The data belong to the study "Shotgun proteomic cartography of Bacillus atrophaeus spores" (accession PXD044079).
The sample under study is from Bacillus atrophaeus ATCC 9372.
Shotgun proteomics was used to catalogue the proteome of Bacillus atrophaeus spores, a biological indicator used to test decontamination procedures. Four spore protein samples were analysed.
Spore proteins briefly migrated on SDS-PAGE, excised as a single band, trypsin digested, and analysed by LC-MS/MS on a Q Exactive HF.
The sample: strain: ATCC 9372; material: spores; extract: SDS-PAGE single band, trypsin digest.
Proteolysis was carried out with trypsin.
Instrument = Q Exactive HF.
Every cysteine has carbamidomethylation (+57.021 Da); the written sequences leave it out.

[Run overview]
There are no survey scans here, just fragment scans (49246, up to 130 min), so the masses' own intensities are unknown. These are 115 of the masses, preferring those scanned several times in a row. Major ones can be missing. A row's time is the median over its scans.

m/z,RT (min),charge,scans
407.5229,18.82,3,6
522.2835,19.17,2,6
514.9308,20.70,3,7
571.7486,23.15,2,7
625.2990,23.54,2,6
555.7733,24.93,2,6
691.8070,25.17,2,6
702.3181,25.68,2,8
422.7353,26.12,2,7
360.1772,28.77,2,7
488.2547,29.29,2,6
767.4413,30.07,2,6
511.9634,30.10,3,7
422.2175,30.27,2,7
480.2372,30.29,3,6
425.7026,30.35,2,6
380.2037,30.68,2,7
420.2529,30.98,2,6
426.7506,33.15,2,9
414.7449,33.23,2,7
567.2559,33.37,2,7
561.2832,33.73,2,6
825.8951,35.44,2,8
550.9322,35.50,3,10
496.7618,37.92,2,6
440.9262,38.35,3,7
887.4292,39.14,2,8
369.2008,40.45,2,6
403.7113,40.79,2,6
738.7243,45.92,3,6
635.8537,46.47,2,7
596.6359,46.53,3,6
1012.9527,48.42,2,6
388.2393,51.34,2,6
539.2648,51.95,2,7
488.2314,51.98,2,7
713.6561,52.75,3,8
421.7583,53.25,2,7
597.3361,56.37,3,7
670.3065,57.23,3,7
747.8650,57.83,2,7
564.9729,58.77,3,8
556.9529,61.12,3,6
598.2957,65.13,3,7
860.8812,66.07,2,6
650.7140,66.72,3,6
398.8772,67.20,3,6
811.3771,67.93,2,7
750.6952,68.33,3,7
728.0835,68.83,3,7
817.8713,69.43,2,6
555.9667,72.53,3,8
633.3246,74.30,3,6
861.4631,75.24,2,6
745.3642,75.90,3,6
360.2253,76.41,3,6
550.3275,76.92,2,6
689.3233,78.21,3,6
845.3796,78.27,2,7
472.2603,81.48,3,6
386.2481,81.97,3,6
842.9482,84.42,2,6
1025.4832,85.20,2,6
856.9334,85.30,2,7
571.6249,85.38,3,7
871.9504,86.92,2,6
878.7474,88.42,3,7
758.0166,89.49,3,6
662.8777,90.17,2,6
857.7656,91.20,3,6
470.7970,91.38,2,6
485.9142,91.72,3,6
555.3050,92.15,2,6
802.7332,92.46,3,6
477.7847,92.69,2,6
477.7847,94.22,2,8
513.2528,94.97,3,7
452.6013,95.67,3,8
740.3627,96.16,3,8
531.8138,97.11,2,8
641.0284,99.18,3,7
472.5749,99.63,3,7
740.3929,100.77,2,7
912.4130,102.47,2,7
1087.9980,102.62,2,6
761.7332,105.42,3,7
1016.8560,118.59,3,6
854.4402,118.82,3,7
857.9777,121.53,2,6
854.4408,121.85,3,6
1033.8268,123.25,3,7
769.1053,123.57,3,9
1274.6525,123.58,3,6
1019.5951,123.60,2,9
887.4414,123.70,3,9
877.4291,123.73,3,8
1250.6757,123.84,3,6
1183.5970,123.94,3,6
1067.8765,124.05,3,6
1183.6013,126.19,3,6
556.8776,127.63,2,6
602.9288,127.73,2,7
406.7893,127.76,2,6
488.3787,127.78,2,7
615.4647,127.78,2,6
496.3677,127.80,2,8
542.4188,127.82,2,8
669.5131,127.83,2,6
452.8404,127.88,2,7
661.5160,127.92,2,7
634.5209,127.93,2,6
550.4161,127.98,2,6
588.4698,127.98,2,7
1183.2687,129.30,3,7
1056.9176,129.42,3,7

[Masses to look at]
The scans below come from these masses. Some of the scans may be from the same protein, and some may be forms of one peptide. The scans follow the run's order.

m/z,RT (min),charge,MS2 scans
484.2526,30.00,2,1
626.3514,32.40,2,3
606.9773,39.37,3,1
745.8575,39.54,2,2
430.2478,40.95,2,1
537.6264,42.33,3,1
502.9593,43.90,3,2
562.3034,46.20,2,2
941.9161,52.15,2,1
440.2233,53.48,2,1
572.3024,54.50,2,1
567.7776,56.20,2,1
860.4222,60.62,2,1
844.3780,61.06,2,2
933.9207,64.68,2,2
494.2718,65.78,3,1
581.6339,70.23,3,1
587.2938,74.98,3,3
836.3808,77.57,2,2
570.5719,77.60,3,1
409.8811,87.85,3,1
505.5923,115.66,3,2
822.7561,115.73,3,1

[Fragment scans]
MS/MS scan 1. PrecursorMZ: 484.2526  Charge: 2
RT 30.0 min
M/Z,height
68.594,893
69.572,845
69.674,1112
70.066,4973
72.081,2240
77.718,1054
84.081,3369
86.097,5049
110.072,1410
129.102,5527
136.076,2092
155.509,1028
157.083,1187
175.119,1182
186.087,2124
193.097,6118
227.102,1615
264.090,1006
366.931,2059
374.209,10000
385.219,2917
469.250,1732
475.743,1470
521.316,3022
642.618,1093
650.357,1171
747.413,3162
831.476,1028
Ranking:
1. GYPEKFAR	near certain
Source protein: Choline dehydrogenase (BATR1942_13340, A0ABM5M0C2)
Ions assigned:
374.209 y6++
193.097 a2
70.066 immonium P
84.081 immonium K-NH3
747.413 y6
521.316 y4
136.076 immonium Y
227.102 int PE
475.743 prec-NH3++
175.119 y1
650.357 y5

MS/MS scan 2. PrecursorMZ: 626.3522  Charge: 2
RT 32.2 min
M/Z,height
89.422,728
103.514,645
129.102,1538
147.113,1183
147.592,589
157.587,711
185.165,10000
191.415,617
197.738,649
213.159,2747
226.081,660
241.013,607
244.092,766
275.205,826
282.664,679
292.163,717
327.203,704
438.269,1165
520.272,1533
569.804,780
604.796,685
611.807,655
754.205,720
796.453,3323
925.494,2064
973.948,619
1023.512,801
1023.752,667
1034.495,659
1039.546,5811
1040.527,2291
Ranking:
1. LVNEGSTIYKK	near certain
Source protein: Choline dehydrogenase (BATR1942_13340, A0ABM5M0C2)
Ions assigned:
185.165 a2
1039.546 y9
796.453 y7
213.159 b2
925.494 y8
129.102 y1-H2O
520.272 y9++
147.113 y1
438.269 y3
275.205 y2
569.804 y10++
244.092 int NE
292.163 int YK
327.203 b3
226.081 int NE-H2O

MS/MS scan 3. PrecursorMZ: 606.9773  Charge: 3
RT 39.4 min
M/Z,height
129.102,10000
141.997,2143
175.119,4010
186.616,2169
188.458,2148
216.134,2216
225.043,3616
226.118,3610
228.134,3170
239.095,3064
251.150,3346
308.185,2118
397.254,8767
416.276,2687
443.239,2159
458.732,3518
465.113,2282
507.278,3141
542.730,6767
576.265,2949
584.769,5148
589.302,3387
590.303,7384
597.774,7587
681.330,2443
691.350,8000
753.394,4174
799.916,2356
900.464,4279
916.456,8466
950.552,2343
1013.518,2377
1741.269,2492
Ranking:
1. LSKEAMKDPQTFGNPR	very likely
Source protein: Choline dehydrogenase (BATR1942_13340, A0ABM5M0C2)
Ions assigned:
916.456 y8
691.350 y6
590.303 y5
175.119 y1
458.732 y8++
681.330 y12++
443.239 y4

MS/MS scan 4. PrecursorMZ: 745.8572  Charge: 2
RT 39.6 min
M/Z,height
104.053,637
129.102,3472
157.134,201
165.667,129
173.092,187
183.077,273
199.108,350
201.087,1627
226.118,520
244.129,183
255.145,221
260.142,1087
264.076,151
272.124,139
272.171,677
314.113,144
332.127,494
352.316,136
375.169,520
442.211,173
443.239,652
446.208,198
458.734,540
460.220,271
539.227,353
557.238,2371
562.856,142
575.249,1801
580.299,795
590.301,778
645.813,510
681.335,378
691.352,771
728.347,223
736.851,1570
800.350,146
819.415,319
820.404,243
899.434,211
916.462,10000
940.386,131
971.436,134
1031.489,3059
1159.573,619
Against scan 3, the neutral mass is about 328.21 Da lighter. Shared peaks include that scan's y4, y5, y6, y8, y8++ and y12++.
Ranking:
1. EAMKDPQTFGNPR	near certain
Source protein: Choline dehydrogenase (BATR1942_13340, A0ABM5M0C2)
Ions assigned:
916.462 y8
1031.489 y9
557.238 b5-H2O
575.249 b5
201.087 b2
736.851 prec-H2O++
260.142 int MK
580.299 y10++
590.301 y5
691.352 y6
272.171 y2
443.239 y4
104.053 immonium M
1159.573 y10
458.734 y8++
375.169 int MKD
226.118 int PQ
645.813 y11++
332.127 b3
681.335 y12++
819.415 y7
183.077 b2-H2O
460.220 b4
255.145 y2-NH3
899.434 y8-NH3
446.208 int AMKD
173.092 a2
244.129 int KD
442.211 b4-H2O
800.350 b7
314.113 b3-H2O

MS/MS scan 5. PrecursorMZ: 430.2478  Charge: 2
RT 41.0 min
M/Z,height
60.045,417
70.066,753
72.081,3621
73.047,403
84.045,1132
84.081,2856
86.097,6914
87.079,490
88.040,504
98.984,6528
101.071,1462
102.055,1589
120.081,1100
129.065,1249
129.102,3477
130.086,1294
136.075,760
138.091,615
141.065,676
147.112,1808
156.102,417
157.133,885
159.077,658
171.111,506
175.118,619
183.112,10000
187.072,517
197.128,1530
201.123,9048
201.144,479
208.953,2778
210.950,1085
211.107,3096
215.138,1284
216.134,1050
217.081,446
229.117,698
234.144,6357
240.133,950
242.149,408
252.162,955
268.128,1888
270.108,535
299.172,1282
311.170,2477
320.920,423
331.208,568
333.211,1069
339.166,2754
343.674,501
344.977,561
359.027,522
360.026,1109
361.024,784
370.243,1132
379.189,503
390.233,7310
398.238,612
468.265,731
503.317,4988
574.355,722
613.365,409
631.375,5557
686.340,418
Ranking:
1. EVGALGVSK	near certain
Source protein: Choline dehydrogenase (BATR1942_13340, A0ABM5M0C2)
Ions assigned:
201.123 a2
390.233 y4
86.097 immonium L/I
234.144 y2
631.375 y7
503.317 y5
72.081 immonium V
129.102 y1-H2O
211.107 b2-H2O
84.081 immonium K-NH3
339.166 b4-H2O
268.128 b3-H2O
147.112 y1
102.055 a1
101.071 int GA-CO
130.086 y1-NH3
299.172 int GALG
129.065 int GA
84.045 immonium E-H2O
333.211 y3
216.134 y2-H2O
252.162 y5++
574.355 y6
229.117 b2
171.111 int LG
60.045 immonium S
613.365 y7-H2O
242.149 int GAL

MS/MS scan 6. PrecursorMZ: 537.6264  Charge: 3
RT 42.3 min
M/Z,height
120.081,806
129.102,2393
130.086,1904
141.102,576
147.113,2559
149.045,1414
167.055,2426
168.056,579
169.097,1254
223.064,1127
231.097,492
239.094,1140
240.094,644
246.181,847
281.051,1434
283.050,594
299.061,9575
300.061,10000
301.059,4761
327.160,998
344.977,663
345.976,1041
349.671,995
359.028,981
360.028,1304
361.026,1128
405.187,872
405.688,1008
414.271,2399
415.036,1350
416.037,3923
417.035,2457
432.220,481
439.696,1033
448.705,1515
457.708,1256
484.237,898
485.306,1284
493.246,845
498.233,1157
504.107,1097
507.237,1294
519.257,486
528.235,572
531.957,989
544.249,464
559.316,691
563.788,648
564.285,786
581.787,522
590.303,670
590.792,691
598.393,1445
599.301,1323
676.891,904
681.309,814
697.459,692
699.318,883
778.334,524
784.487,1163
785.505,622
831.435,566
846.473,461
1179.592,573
Ranking:
1. EEFRHQSVIAPAVK	near certain
Source protein: 3-dehydroquinate dehydratase (aroQ, A0ABM5LYN1)
Ions assigned:
147.113 y1
414.271 y4
129.102 y1-H2O
130.086 y1-NH3
448.705 b7-H2O++
598.393 y6
599.301 b10++
507.237 b8++
485.306 y5
457.708 b7++
784.487 y8
498.233 b8-H2O++
531.957 prec-NH3+++
676.891 y12++
699.318 b5
405.187 b6-H2O++
246.181 y2
681.309 b5-H2O
120.081 immonium F
564.285 b9++ M+1
697.459 y7
590.792 b10-NH3++
590.303 b10-H2O++
563.788 b9++
1179.592 b10-H2O
231.097 a2
544.249 b4-H2O

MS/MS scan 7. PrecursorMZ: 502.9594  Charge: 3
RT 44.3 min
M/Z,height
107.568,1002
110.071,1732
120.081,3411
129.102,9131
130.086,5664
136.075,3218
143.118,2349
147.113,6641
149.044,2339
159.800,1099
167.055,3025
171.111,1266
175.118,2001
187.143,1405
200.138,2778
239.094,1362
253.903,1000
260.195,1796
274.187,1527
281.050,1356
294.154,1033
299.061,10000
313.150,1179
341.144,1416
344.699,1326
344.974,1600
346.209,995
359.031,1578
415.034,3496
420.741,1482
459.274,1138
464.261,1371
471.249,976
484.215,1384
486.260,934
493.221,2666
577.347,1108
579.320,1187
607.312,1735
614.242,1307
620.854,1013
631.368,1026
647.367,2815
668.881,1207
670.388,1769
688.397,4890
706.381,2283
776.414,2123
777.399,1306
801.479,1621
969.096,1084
Ranking:
1. VAGHVLEIGGVKAEK	near certain
Source protein: Chorismate synthase (aroC, A0ABM5LY20)
Ions assigned:
129.102 y1-H2O
147.113 y1
130.086 y1-NH3
688.397 y7
200.138 a3
143.118 a2
706.381 b7
670.388 y7-H2O
110.071 immonium H
801.479 y8
464.261 b5
344.699 y7++
171.111 b2
668.881 y13++
577.347 b6
294.154 int GHV
631.368 y6

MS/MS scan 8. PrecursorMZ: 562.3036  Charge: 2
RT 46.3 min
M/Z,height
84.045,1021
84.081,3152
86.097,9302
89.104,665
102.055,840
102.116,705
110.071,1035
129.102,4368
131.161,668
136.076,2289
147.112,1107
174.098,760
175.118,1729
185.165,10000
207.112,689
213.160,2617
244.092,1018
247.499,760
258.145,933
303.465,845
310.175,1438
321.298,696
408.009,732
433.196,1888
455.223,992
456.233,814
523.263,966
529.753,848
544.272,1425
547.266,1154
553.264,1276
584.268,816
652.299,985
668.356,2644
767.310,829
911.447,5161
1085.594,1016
Against scan 2, this peptide measures about 128.10 Da lighter. Shared peaks include scan 2's b2 and y1. Moved by the same mass: scan 2's y3 to 310.175 (y2 here), y7 to 668.356 (y6 here), y9 to 911.447 (y8 here).
Ranking:
1. LVNEGSTIYK	very likely
Source protein: Choline dehydrogenase (BATR1942_13340, A0ABM5M0C2)
Ions assigned:
185.165 a2
86.097 immonium L/I
911.447 y8
129.102 y1-H2O
84.081 immonium K-NH3
668.356 y6
213.160 b2
136.076 immonium Y
310.175 y2
147.112 y1
84.045 immonium E-H2O
244.092 int NE
102.055 immonium E

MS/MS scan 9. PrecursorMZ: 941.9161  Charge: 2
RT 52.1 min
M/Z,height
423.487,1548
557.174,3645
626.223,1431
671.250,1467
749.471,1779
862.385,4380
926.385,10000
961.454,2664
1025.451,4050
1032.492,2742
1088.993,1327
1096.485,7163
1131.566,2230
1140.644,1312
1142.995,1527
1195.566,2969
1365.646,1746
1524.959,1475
Ranking:
1. ENCNGLVAVGGGSSM[Oxidation]DTAK	very likely
Source protein: Choline dehydrogenase (BATR1942_13340, A0ABM5M0C2)
Ions assigned:
926.385 y10
1096.485 y12
862.385 y10-CH4SO
1025.451 y11
557.174 b5-H2O
1195.566 y13
1032.492 y12-CH4SO
961.454 y11-CH4SO
1365.646 y15
671.250 b6-NH3

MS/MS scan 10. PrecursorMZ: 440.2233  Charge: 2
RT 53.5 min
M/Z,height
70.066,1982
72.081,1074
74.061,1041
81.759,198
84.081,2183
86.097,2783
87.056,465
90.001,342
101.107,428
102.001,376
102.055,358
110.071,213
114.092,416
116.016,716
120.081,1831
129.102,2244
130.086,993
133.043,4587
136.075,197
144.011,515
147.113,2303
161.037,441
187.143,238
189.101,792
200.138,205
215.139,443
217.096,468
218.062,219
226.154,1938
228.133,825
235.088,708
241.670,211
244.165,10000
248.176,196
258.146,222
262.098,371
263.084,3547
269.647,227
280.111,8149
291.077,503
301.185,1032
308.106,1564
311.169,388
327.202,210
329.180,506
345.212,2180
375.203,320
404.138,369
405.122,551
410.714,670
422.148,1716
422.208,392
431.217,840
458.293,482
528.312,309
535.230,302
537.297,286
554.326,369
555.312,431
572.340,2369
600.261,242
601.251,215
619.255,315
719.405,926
Ranking:
1. CFNLTPK	near certain
Source protein: Choline dehydrogenase (BATR1942_13340, A0ABM5M0C2)
Ions assigned:
244.165 y2
280.111 a2
133.043 a1
86.097 immonium L/I
572.340 y5
147.113 y1
129.102 y1-H2O
84.081 immonium K-NH3
345.212 y3
70.066 immonium P
226.154 y2-H2O
120.081 immonium F
422.148 b3
308.106 b2
74.061 immonium T
130.086 y1-NH3
719.405 y6
431.217 prec-H2O++
228.133 int NL
405.122 b3-NH3
329.180 int NLT
458.293 y4
87.056 immonium N
215.139 int LT
555.312 y5-NH3
101.107 immonium K
311.169 int NLT-H2O
554.326 y5-H2O
404.138 b3-H2O
375.203 int FNL
619.255 b5-NH3
535.230 b4
187.143 int LT-CO
327.202 y3-H2O
200.138 int NL-CO

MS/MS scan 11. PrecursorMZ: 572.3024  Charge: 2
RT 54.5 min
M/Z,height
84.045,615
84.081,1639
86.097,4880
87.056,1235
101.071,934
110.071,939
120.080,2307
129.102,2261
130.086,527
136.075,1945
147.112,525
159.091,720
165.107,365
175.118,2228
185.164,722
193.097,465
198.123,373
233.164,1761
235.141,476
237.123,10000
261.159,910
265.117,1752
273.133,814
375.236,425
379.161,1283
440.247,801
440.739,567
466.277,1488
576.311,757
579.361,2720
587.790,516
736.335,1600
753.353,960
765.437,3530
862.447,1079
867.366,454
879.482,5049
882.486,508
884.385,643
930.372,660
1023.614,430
Ranking:
1. TYNWIYKR	near certain
Source protein: Choline dehydrogenase (BATR1942_13340, A0ABM5M0C2)
Ions assigned:
237.123 a2
879.482 y6
86.097 immonium L/I
765.437 y5
579.361 y4
175.118 y1
136.075 immonium Y
265.117 b2
84.081 immonium K-NH3
466.277 y3
379.161 b3
87.056 immonium N
862.447 y6-NH3
440.247 y6++
159.091 immonium W

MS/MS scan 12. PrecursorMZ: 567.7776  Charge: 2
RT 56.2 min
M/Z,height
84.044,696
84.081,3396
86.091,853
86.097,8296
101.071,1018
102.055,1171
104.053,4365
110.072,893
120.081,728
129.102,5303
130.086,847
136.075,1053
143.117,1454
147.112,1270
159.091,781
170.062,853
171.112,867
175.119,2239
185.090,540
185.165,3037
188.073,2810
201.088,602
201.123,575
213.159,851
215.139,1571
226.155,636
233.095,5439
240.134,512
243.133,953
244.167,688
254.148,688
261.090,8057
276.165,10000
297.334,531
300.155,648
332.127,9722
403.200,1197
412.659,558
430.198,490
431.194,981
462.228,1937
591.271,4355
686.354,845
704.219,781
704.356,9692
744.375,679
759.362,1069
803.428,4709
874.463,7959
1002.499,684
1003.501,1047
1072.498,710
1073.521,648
Ranking:
1. MEAVLEADTR	near certain
Source protein: SMP-30/Gluconolactonase/LRE-like region domain-containing protein (BATR1942_14525, A0ABM5M1B8)
Ions assigned:
276.165 y2
332.127 b3
704.356 y6
86.097 immonium L/I
261.090 b2
874.463 y8
233.095 a2
803.428 y7
104.053 immonium M
591.271 y5
185.165 int VL-CO
175.119 y1
462.228 y4
215.139 int LE-CO
143.117 int AV-CO
403.200 a4
102.055 immonium E
1003.501 y9
431.194 b4
243.133 int LE
171.112 int AV
213.159 int VL
84.044 immonium E-H2O
300.155 int EAV
201.088 int EA

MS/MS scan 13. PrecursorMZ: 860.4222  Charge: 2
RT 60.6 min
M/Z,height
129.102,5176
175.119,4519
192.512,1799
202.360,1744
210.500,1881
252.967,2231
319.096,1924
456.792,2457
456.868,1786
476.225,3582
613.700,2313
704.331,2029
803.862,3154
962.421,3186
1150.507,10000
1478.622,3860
Ranking:
1. IKDNVSTSNGLDWDR	near certain
Source protein: SMP-30/Gluconolactonase/LRE-like region domain-containing protein (BATR1942_14525, A0ABM5M1B8)
Ions assigned:
1150.507 y10
175.119 y1
1478.622 y13
476.225 y3
962.421 y8
803.862 y14++
704.331 y5

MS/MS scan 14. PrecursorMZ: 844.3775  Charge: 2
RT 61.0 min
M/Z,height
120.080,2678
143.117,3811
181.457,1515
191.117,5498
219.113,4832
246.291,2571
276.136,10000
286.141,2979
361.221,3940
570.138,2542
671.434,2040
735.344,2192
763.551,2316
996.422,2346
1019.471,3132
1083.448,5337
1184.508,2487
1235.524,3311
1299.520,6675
Ranking:
1. AFGIDTSNM[Oxidation]STEEAAK	very likely
Source protein: Choline dehydrogenase (BATR1942_13340, A0ABM5M0C2)
Ions assigned:
276.136 b3
1299.520 y12
191.117 a2
1083.448 y10
219.113 b2
1235.524 y12-CH4SO
120.080 immonium F
1184.508 y11
996.422 y9
735.344 y7

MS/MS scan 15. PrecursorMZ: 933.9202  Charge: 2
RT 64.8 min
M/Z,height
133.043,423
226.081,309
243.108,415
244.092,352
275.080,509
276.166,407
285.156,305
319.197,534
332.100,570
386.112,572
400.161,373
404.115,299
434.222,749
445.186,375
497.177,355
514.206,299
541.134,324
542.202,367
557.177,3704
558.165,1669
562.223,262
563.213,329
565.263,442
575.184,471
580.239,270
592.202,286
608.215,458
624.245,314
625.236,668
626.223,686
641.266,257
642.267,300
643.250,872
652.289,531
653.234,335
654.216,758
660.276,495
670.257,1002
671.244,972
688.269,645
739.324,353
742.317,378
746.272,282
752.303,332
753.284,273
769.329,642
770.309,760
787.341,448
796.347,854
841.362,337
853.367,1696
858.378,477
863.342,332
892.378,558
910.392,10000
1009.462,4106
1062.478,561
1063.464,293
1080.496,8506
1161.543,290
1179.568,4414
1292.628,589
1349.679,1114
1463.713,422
Against scan 9, the neutral mass is about 15.99 Da lighter. Moved by the same mass: that scan's y10 to 910.392, y11 to 1009.462, y12 to 1080.496, y13 to 1179.568, y15 to 1349.679.
Ranking:
1. ENCNGLVAVGGGSSMDTAK	near certain
Source protein: Choline dehydrogenase (BATR1942_13340, A0ABM5M0C2)
Ions assigned:
910.392 y10
1080.496 y12
1179.568 y13
1009.462 y11
557.177 b5-H2O
853.367 y9
558.165 b5-NH3
1349.679 y15
670.257 b6-H2O
671.244 b6-NH3
796.347 y8
770.309 b7-NH3
434.222 y4
688.269 b6
769.329 b7-H2O
1292.628 y14
386.112 b3-H2O
332.100 int CNG
1062.478 y12-H2O
892.378 y10-H2O
319.197 y3
652.289 y6
275.080 int NC
660.276 a6
858.378 b8
575.184 b5
787.341 b7
565.263 y5
133.043 immonium C(cam)
1463.713 y16
445.186 int CNGL
739.324 y7
244.092 b2
841.362 b8-NH3
226.081 b2-H2O
285.156 int NGL
1063.464 y12-NH3
1161.543 y13-H2O

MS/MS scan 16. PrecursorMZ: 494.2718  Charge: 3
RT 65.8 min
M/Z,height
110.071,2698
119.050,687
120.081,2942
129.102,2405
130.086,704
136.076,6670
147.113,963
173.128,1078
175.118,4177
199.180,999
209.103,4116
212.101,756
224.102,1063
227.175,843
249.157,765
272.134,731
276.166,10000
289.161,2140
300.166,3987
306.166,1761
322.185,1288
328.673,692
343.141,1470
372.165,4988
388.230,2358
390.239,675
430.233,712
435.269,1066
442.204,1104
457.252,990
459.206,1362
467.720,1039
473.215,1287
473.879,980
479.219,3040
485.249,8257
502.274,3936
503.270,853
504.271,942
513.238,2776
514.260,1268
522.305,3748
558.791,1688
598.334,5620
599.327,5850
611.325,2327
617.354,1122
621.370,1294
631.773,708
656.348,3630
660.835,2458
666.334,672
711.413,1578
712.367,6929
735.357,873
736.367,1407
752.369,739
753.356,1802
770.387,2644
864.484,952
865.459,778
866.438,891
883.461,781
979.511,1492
Ranking:
1. AHYLILNGPNVNR	near certain
Source protein: 3-dehydroquinate dehydratase (aroQ, A0ABM5LYN1)
Ions assigned:
485.249 b4
136.076 immonium Y
599.327 y5
598.334 b5
372.165 b3
175.118 y1
209.103 b2
300.166 y5++
502.274 y4
656.348 y6
110.071 immonium H
770.387 y7
388.230 y3
289.161 y2
753.356 y7-NH3
711.413 b6
199.180 int LI-CO
457.252 a4
866.438 y8-NH3
227.175 int LI
883.461 y8
865.459 b8-NH3
212.101 int PN
272.134 y2-NH3
328.673 y6++
390.239 int YLI

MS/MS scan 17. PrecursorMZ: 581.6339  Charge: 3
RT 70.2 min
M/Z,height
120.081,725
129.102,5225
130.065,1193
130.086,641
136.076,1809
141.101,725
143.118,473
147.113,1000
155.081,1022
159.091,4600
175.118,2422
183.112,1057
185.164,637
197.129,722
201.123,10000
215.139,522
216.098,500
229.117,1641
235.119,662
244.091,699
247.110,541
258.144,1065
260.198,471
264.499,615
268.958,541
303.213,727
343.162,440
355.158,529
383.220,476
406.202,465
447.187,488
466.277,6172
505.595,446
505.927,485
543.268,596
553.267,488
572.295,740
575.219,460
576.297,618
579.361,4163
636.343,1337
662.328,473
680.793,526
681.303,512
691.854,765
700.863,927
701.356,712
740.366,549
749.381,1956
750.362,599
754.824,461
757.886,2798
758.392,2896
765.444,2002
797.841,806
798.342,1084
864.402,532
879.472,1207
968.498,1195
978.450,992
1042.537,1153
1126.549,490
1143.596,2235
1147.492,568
Against scan 11, this peptide measures about 599.29 Da heavier. Shared peaks include scan 11's y1, y3, y4, y5 and y6. Moved by the same mass: that scan's b2 to 864.402 (b7 here), b3 to 978.450 (b8 here).
Ranking:
1. DLNEKTYNWIYKR	near certain
Source protein: Choline dehydrogenase (BATR1942_13340, A0ABM5M0C2)
Ions assigned:
201.123 a2
466.277 y3
159.091 immonium W
579.361 y4
758.392 y11++ M+1
757.886 y11++
175.118 y1
1143.596 y8
765.444 y5
749.381 y11-NH3++
136.076 immonium Y
229.117 b2
636.343 y9++
879.472 y6
1042.537 y7
258.144 int EK
978.450 b8
700.863 y10++
691.854 y10-H2O++
572.295 y8++
303.213 y2
701.356 b6
244.091 int NE
1147.492 b9-NH3
864.402 b7
216.098 int NE-CO
1126.549 y8-NH3
505.927 y11+++ M+1
383.220 y5++
505.595 y11+++
343.162 b3

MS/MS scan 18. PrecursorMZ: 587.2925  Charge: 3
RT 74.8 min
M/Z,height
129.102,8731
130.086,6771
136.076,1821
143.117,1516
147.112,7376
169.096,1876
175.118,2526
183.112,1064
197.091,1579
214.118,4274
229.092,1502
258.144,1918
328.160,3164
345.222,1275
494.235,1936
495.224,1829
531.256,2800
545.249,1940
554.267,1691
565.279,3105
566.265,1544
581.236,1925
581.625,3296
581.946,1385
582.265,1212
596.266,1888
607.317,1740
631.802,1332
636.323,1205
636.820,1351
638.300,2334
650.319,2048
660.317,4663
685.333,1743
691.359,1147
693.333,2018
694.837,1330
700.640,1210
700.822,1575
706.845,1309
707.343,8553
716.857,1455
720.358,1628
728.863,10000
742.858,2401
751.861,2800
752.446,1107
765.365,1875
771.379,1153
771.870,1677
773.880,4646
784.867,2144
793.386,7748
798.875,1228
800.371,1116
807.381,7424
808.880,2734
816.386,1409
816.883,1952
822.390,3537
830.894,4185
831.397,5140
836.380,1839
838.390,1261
Ranking:
1. KEVQENEKTNFHEK	toss-up
Source protein: Spore formation membrane associated protein (BATR1942_09130, A0ABM5LYH9), if the peptide is right
Ions assigned:
129.102 y1-H2O
807.381 b13++
147.112 y1
130.086 y1-NH3
751.861 y12++
742.858 b12++
638.300 y10++
816.883 y13++ M+1
258.144 b2
816.386 y13++
798.875 b13-NH3++

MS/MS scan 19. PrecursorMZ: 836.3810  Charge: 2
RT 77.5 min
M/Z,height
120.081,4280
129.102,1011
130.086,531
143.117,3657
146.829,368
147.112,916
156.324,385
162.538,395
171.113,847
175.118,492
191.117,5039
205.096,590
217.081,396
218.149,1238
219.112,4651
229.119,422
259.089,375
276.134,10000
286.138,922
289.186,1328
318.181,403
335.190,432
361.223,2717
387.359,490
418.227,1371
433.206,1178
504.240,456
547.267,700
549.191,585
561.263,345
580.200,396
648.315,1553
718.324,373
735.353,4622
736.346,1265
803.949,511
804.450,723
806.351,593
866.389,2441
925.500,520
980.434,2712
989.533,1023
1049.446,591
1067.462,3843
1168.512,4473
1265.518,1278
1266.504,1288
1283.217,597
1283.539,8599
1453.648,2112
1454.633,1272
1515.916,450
Compared with scan 14, this peptide measures about 15.99 Da lighter. The peaks in common include scan 14's b2, b3 and y7. Shifted by that mass: that scan's y9 to 980.434, y10 to 1067.462, y11 to 1168.512, y12 to 1283.539.
Ranking:
1. AFGIDTSNMSTEEAAK	near certain
Source protein: Choline dehydrogenase (BATR1942_13340, A0ABM5M0C2)
Ions assigned:
276.134 b3
1283.539 y12
191.117 a2
219.112 b2
735.353 y7
1168.512 y11
120.081 immonium F
1067.462 y10
143.117 int GI-CO
980.434 y9
866.389 y8
1453.648 y14
648.315 y6
418.227 y4
289.186 y3
1266.504 y12-NH3
1265.518 y12-H2O
218.149 y2
433.206 int FGID
129.102 y1-H2O
286.138 int GID
147.112 y1
171.113 int GI
547.267 y5
1049.446 y10-H2O
205.096 int FG
130.086 y1-NH3
504.240 b5
229.119 int ID
318.181 int FGI
217.081 int DT
259.089 int EE
718.324 y7-NH3

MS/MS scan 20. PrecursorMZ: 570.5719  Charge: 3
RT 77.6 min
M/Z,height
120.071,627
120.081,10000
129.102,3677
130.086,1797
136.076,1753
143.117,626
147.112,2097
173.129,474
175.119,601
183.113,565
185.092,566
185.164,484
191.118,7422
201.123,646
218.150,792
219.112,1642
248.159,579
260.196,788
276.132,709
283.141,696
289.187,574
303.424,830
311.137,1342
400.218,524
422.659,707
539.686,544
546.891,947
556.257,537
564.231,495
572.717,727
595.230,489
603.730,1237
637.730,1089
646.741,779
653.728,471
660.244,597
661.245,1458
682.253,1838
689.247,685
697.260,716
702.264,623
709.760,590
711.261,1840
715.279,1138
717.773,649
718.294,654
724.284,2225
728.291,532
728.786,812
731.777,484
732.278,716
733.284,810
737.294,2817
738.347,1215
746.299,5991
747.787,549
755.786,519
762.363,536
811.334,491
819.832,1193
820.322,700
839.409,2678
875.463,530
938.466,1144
Against scan 19, the neutral mass is about 37.95 Da heavier. Shared peaks include that scan's b2, b3, y1, y2 and y3.
Ranking:
1. AFGIDTSNMSTEEAAK with a calcium ion in place of two protons (+37.947 Da); the site is not settled	very likely
Source protein: Choline dehydrogenase (BATR1942_13340, A0ABM5M0C2)
Ions assigned:
120.081 immonium F
191.118 a2
746.299 y14++
129.102 y1-H2O
737.294 y14-H2O++
147.112 y1
130.086 y1-NH3
219.112 b2
661.245 y12++
603.730 y11++
819.832 y15++
546.891 y15+++
218.150 y2
276.132 b3
201.123 y2-NH3
289.187 y3
400.218 y4-H2O

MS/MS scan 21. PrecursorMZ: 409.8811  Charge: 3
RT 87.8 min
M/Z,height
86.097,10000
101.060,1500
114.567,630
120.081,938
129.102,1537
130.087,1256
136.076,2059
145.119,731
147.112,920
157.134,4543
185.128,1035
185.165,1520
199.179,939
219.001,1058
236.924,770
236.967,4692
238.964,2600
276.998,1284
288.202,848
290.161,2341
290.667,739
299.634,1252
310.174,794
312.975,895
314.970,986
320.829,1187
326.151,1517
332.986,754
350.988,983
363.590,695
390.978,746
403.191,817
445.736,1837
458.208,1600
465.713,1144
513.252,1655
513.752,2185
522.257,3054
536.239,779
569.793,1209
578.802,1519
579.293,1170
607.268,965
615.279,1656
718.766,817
Ranking:
1. ALLVTDPGIYK and a calcium ion in place of two protons (+37.947 Da), position not fixed by the fragments	very likely
Source protein: Choline dehydrogenase (BATR1942_13340, A0ABM5M0C2)
Ions assigned:
86.097 immonium L/I
157.134 a2
522.257 y9++
513.752 y9-NH3++
136.076 immonium Y
513.252 y9-H2O++
129.102 y1-H2O
578.802 y10++
130.087 y1-NH3
569.793 y10-H2O++
465.713 y8++
185.128 b2
147.112 y1
310.174 y2

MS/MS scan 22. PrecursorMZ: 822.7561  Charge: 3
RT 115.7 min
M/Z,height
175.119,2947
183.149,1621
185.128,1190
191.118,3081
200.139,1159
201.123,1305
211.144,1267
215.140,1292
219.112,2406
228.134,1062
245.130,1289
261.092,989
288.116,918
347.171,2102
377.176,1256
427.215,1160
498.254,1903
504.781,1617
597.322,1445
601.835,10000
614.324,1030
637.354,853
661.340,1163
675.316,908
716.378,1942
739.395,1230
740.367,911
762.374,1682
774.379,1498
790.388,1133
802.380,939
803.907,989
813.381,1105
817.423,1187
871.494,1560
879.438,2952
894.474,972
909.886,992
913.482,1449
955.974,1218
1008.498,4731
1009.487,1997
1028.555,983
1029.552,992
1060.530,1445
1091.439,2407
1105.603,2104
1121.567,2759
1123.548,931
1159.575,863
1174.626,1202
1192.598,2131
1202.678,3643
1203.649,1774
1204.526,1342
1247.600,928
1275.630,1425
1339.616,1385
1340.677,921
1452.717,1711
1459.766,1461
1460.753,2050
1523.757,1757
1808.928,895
Ranking:
1. FAQPITDAVALM[Oxidation]AIEYGAHYIR	near certain
Source protein: Choline dehydrogenase (BATR1942_13340, A0ABM5M0C2)
Ions assigned:
1008.498 y8
191.118 a2
879.438 y7
175.119 y1
1121.567 y9
219.112 b2
1192.598 y10
347.171 b3
716.378 y6
498.254 int PITDA
1523.757 y13
1452.717 y12
762.374 y13++
1459.766 y13-CH4SO
597.322 int PITDAV
1060.530 y19++
1339.616 y11
427.215 int PITD
288.116 int TDA
1808.928 y16

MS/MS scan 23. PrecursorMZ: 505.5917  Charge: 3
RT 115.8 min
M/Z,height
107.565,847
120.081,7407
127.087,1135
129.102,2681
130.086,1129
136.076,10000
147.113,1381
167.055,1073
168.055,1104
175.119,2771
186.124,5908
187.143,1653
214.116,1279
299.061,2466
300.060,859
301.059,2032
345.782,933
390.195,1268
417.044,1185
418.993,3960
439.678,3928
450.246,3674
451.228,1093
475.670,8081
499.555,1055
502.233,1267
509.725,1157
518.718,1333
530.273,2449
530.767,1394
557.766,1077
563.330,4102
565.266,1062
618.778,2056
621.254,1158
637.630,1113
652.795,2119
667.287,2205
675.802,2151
Ranking: unassigned

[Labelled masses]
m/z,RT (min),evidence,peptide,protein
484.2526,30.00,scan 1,GYPEKFAR,Choline dehydrogenase (A0ABM5M0C2)
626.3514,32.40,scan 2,LVNEGSTIYKK,Choline dehydrogenase (A0ABM5M0C2)
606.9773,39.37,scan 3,LSKEAMKDPQTFGNPR,Choline dehydrogenase (A0ABM5M0C2)
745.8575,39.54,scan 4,EAMKDPQTFGNPR,Choline dehydrogenase (A0ABM5M0C2)
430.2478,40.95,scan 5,EVGALGVSK,Choline dehydrogenase (A0ABM5M0C2)
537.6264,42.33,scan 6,EEFRHQSVIAPAVK,aroQ
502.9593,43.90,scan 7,VAGHVLEIGGVKAEK,aroC
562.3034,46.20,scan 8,LVNEGSTIYK,Choline dehydrogenase (A0ABM5M0C2)
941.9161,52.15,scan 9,ENCNGLVAVGGGSSM[Oxidation]DTAK,Choline dehydrogenase (A0ABM5M0C2)
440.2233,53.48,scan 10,CFNLTPK,Choline dehydrogenase (A0ABM5M0C2)
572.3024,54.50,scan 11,TYNWIYKR,Choline dehydrogenase (A0ABM5M0C2)
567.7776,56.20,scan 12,MEAVLEADTR,SMP-30/Gluconolactonase/LRE-like region domain-containing protein (A0ABM5M1B8)
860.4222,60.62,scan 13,IKDNVSTSNGLDWDR,SMP-30/Gluconolactonase/LRE-like region domain-containing protein (A0ABM5M1B8)
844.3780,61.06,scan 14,AFGIDTSNM[Oxidation]STEEAAK,Choline dehydrogenase (A0ABM5M0C2)
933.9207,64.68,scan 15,ENCNGLVAVGGGSSMDTAK,Choline dehydrogenase (A0ABM5M0C2)
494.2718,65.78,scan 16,AHYLILNGPNVNR,aroQ
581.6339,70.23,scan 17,DLNEKTYNWIYKR,Choline dehydrogenase (A0ABM5M0C2)
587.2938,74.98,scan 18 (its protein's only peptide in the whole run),KEVQENEKTNFHEK (only a guess),"Spore formation membrane associated protein (A0ABM5LYH9), if the peptide is right (rests on one peptide)"
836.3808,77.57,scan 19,AFGIDTSNMSTEEAAK,Choline dehydrogenase (A0ABM5M0C2)
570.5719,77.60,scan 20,AFGIDTSNMSTEEAAK with a calcium ion in place of two protons (+37.947 Da); the site is not settled,Choline dehydrogenase (A0ABM5M0C2)
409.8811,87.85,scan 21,ALLVTDPGIYK with a calcium ion in place of two protons (+37.947 Da) (unlocalised),Choline dehydrogenase (A0ABM5M0C2)
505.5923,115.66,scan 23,unassigned,-
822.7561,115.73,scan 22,FAQPITDAVALM[Oxidation]AIEYGAHYIR,Choline dehydrogenase (A0ABM5M0C2)

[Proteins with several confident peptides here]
- Scans 1, 2, 3, 4, 5, 8, 9, 10, 11, 14, 15, 17, 19, 20, 21 and 22: 13 peptides of Choline dehydrogenase (BATR1942_13340, A0ABM5M0C2). These scans cover residues 35-54, 86-115, 220-241, 308-315, 319-334 and 365-400 of its 402 residues.
- Scans 6 and 16: 2 peptides of 3-dehydroquinate dehydratase (aroQ, A0ABM5LYN1). These scans cover residues 2-14 and 108-121 of its 146 residues.
- Scans 12 and 13: 2 peptides of SMP-30/Gluconolactonase/LRE-like region domain-containing protein (BATR1942_14525, A0ABM5M1B8). These scans cover residues 1-10 and 138-152 of its 292 residues.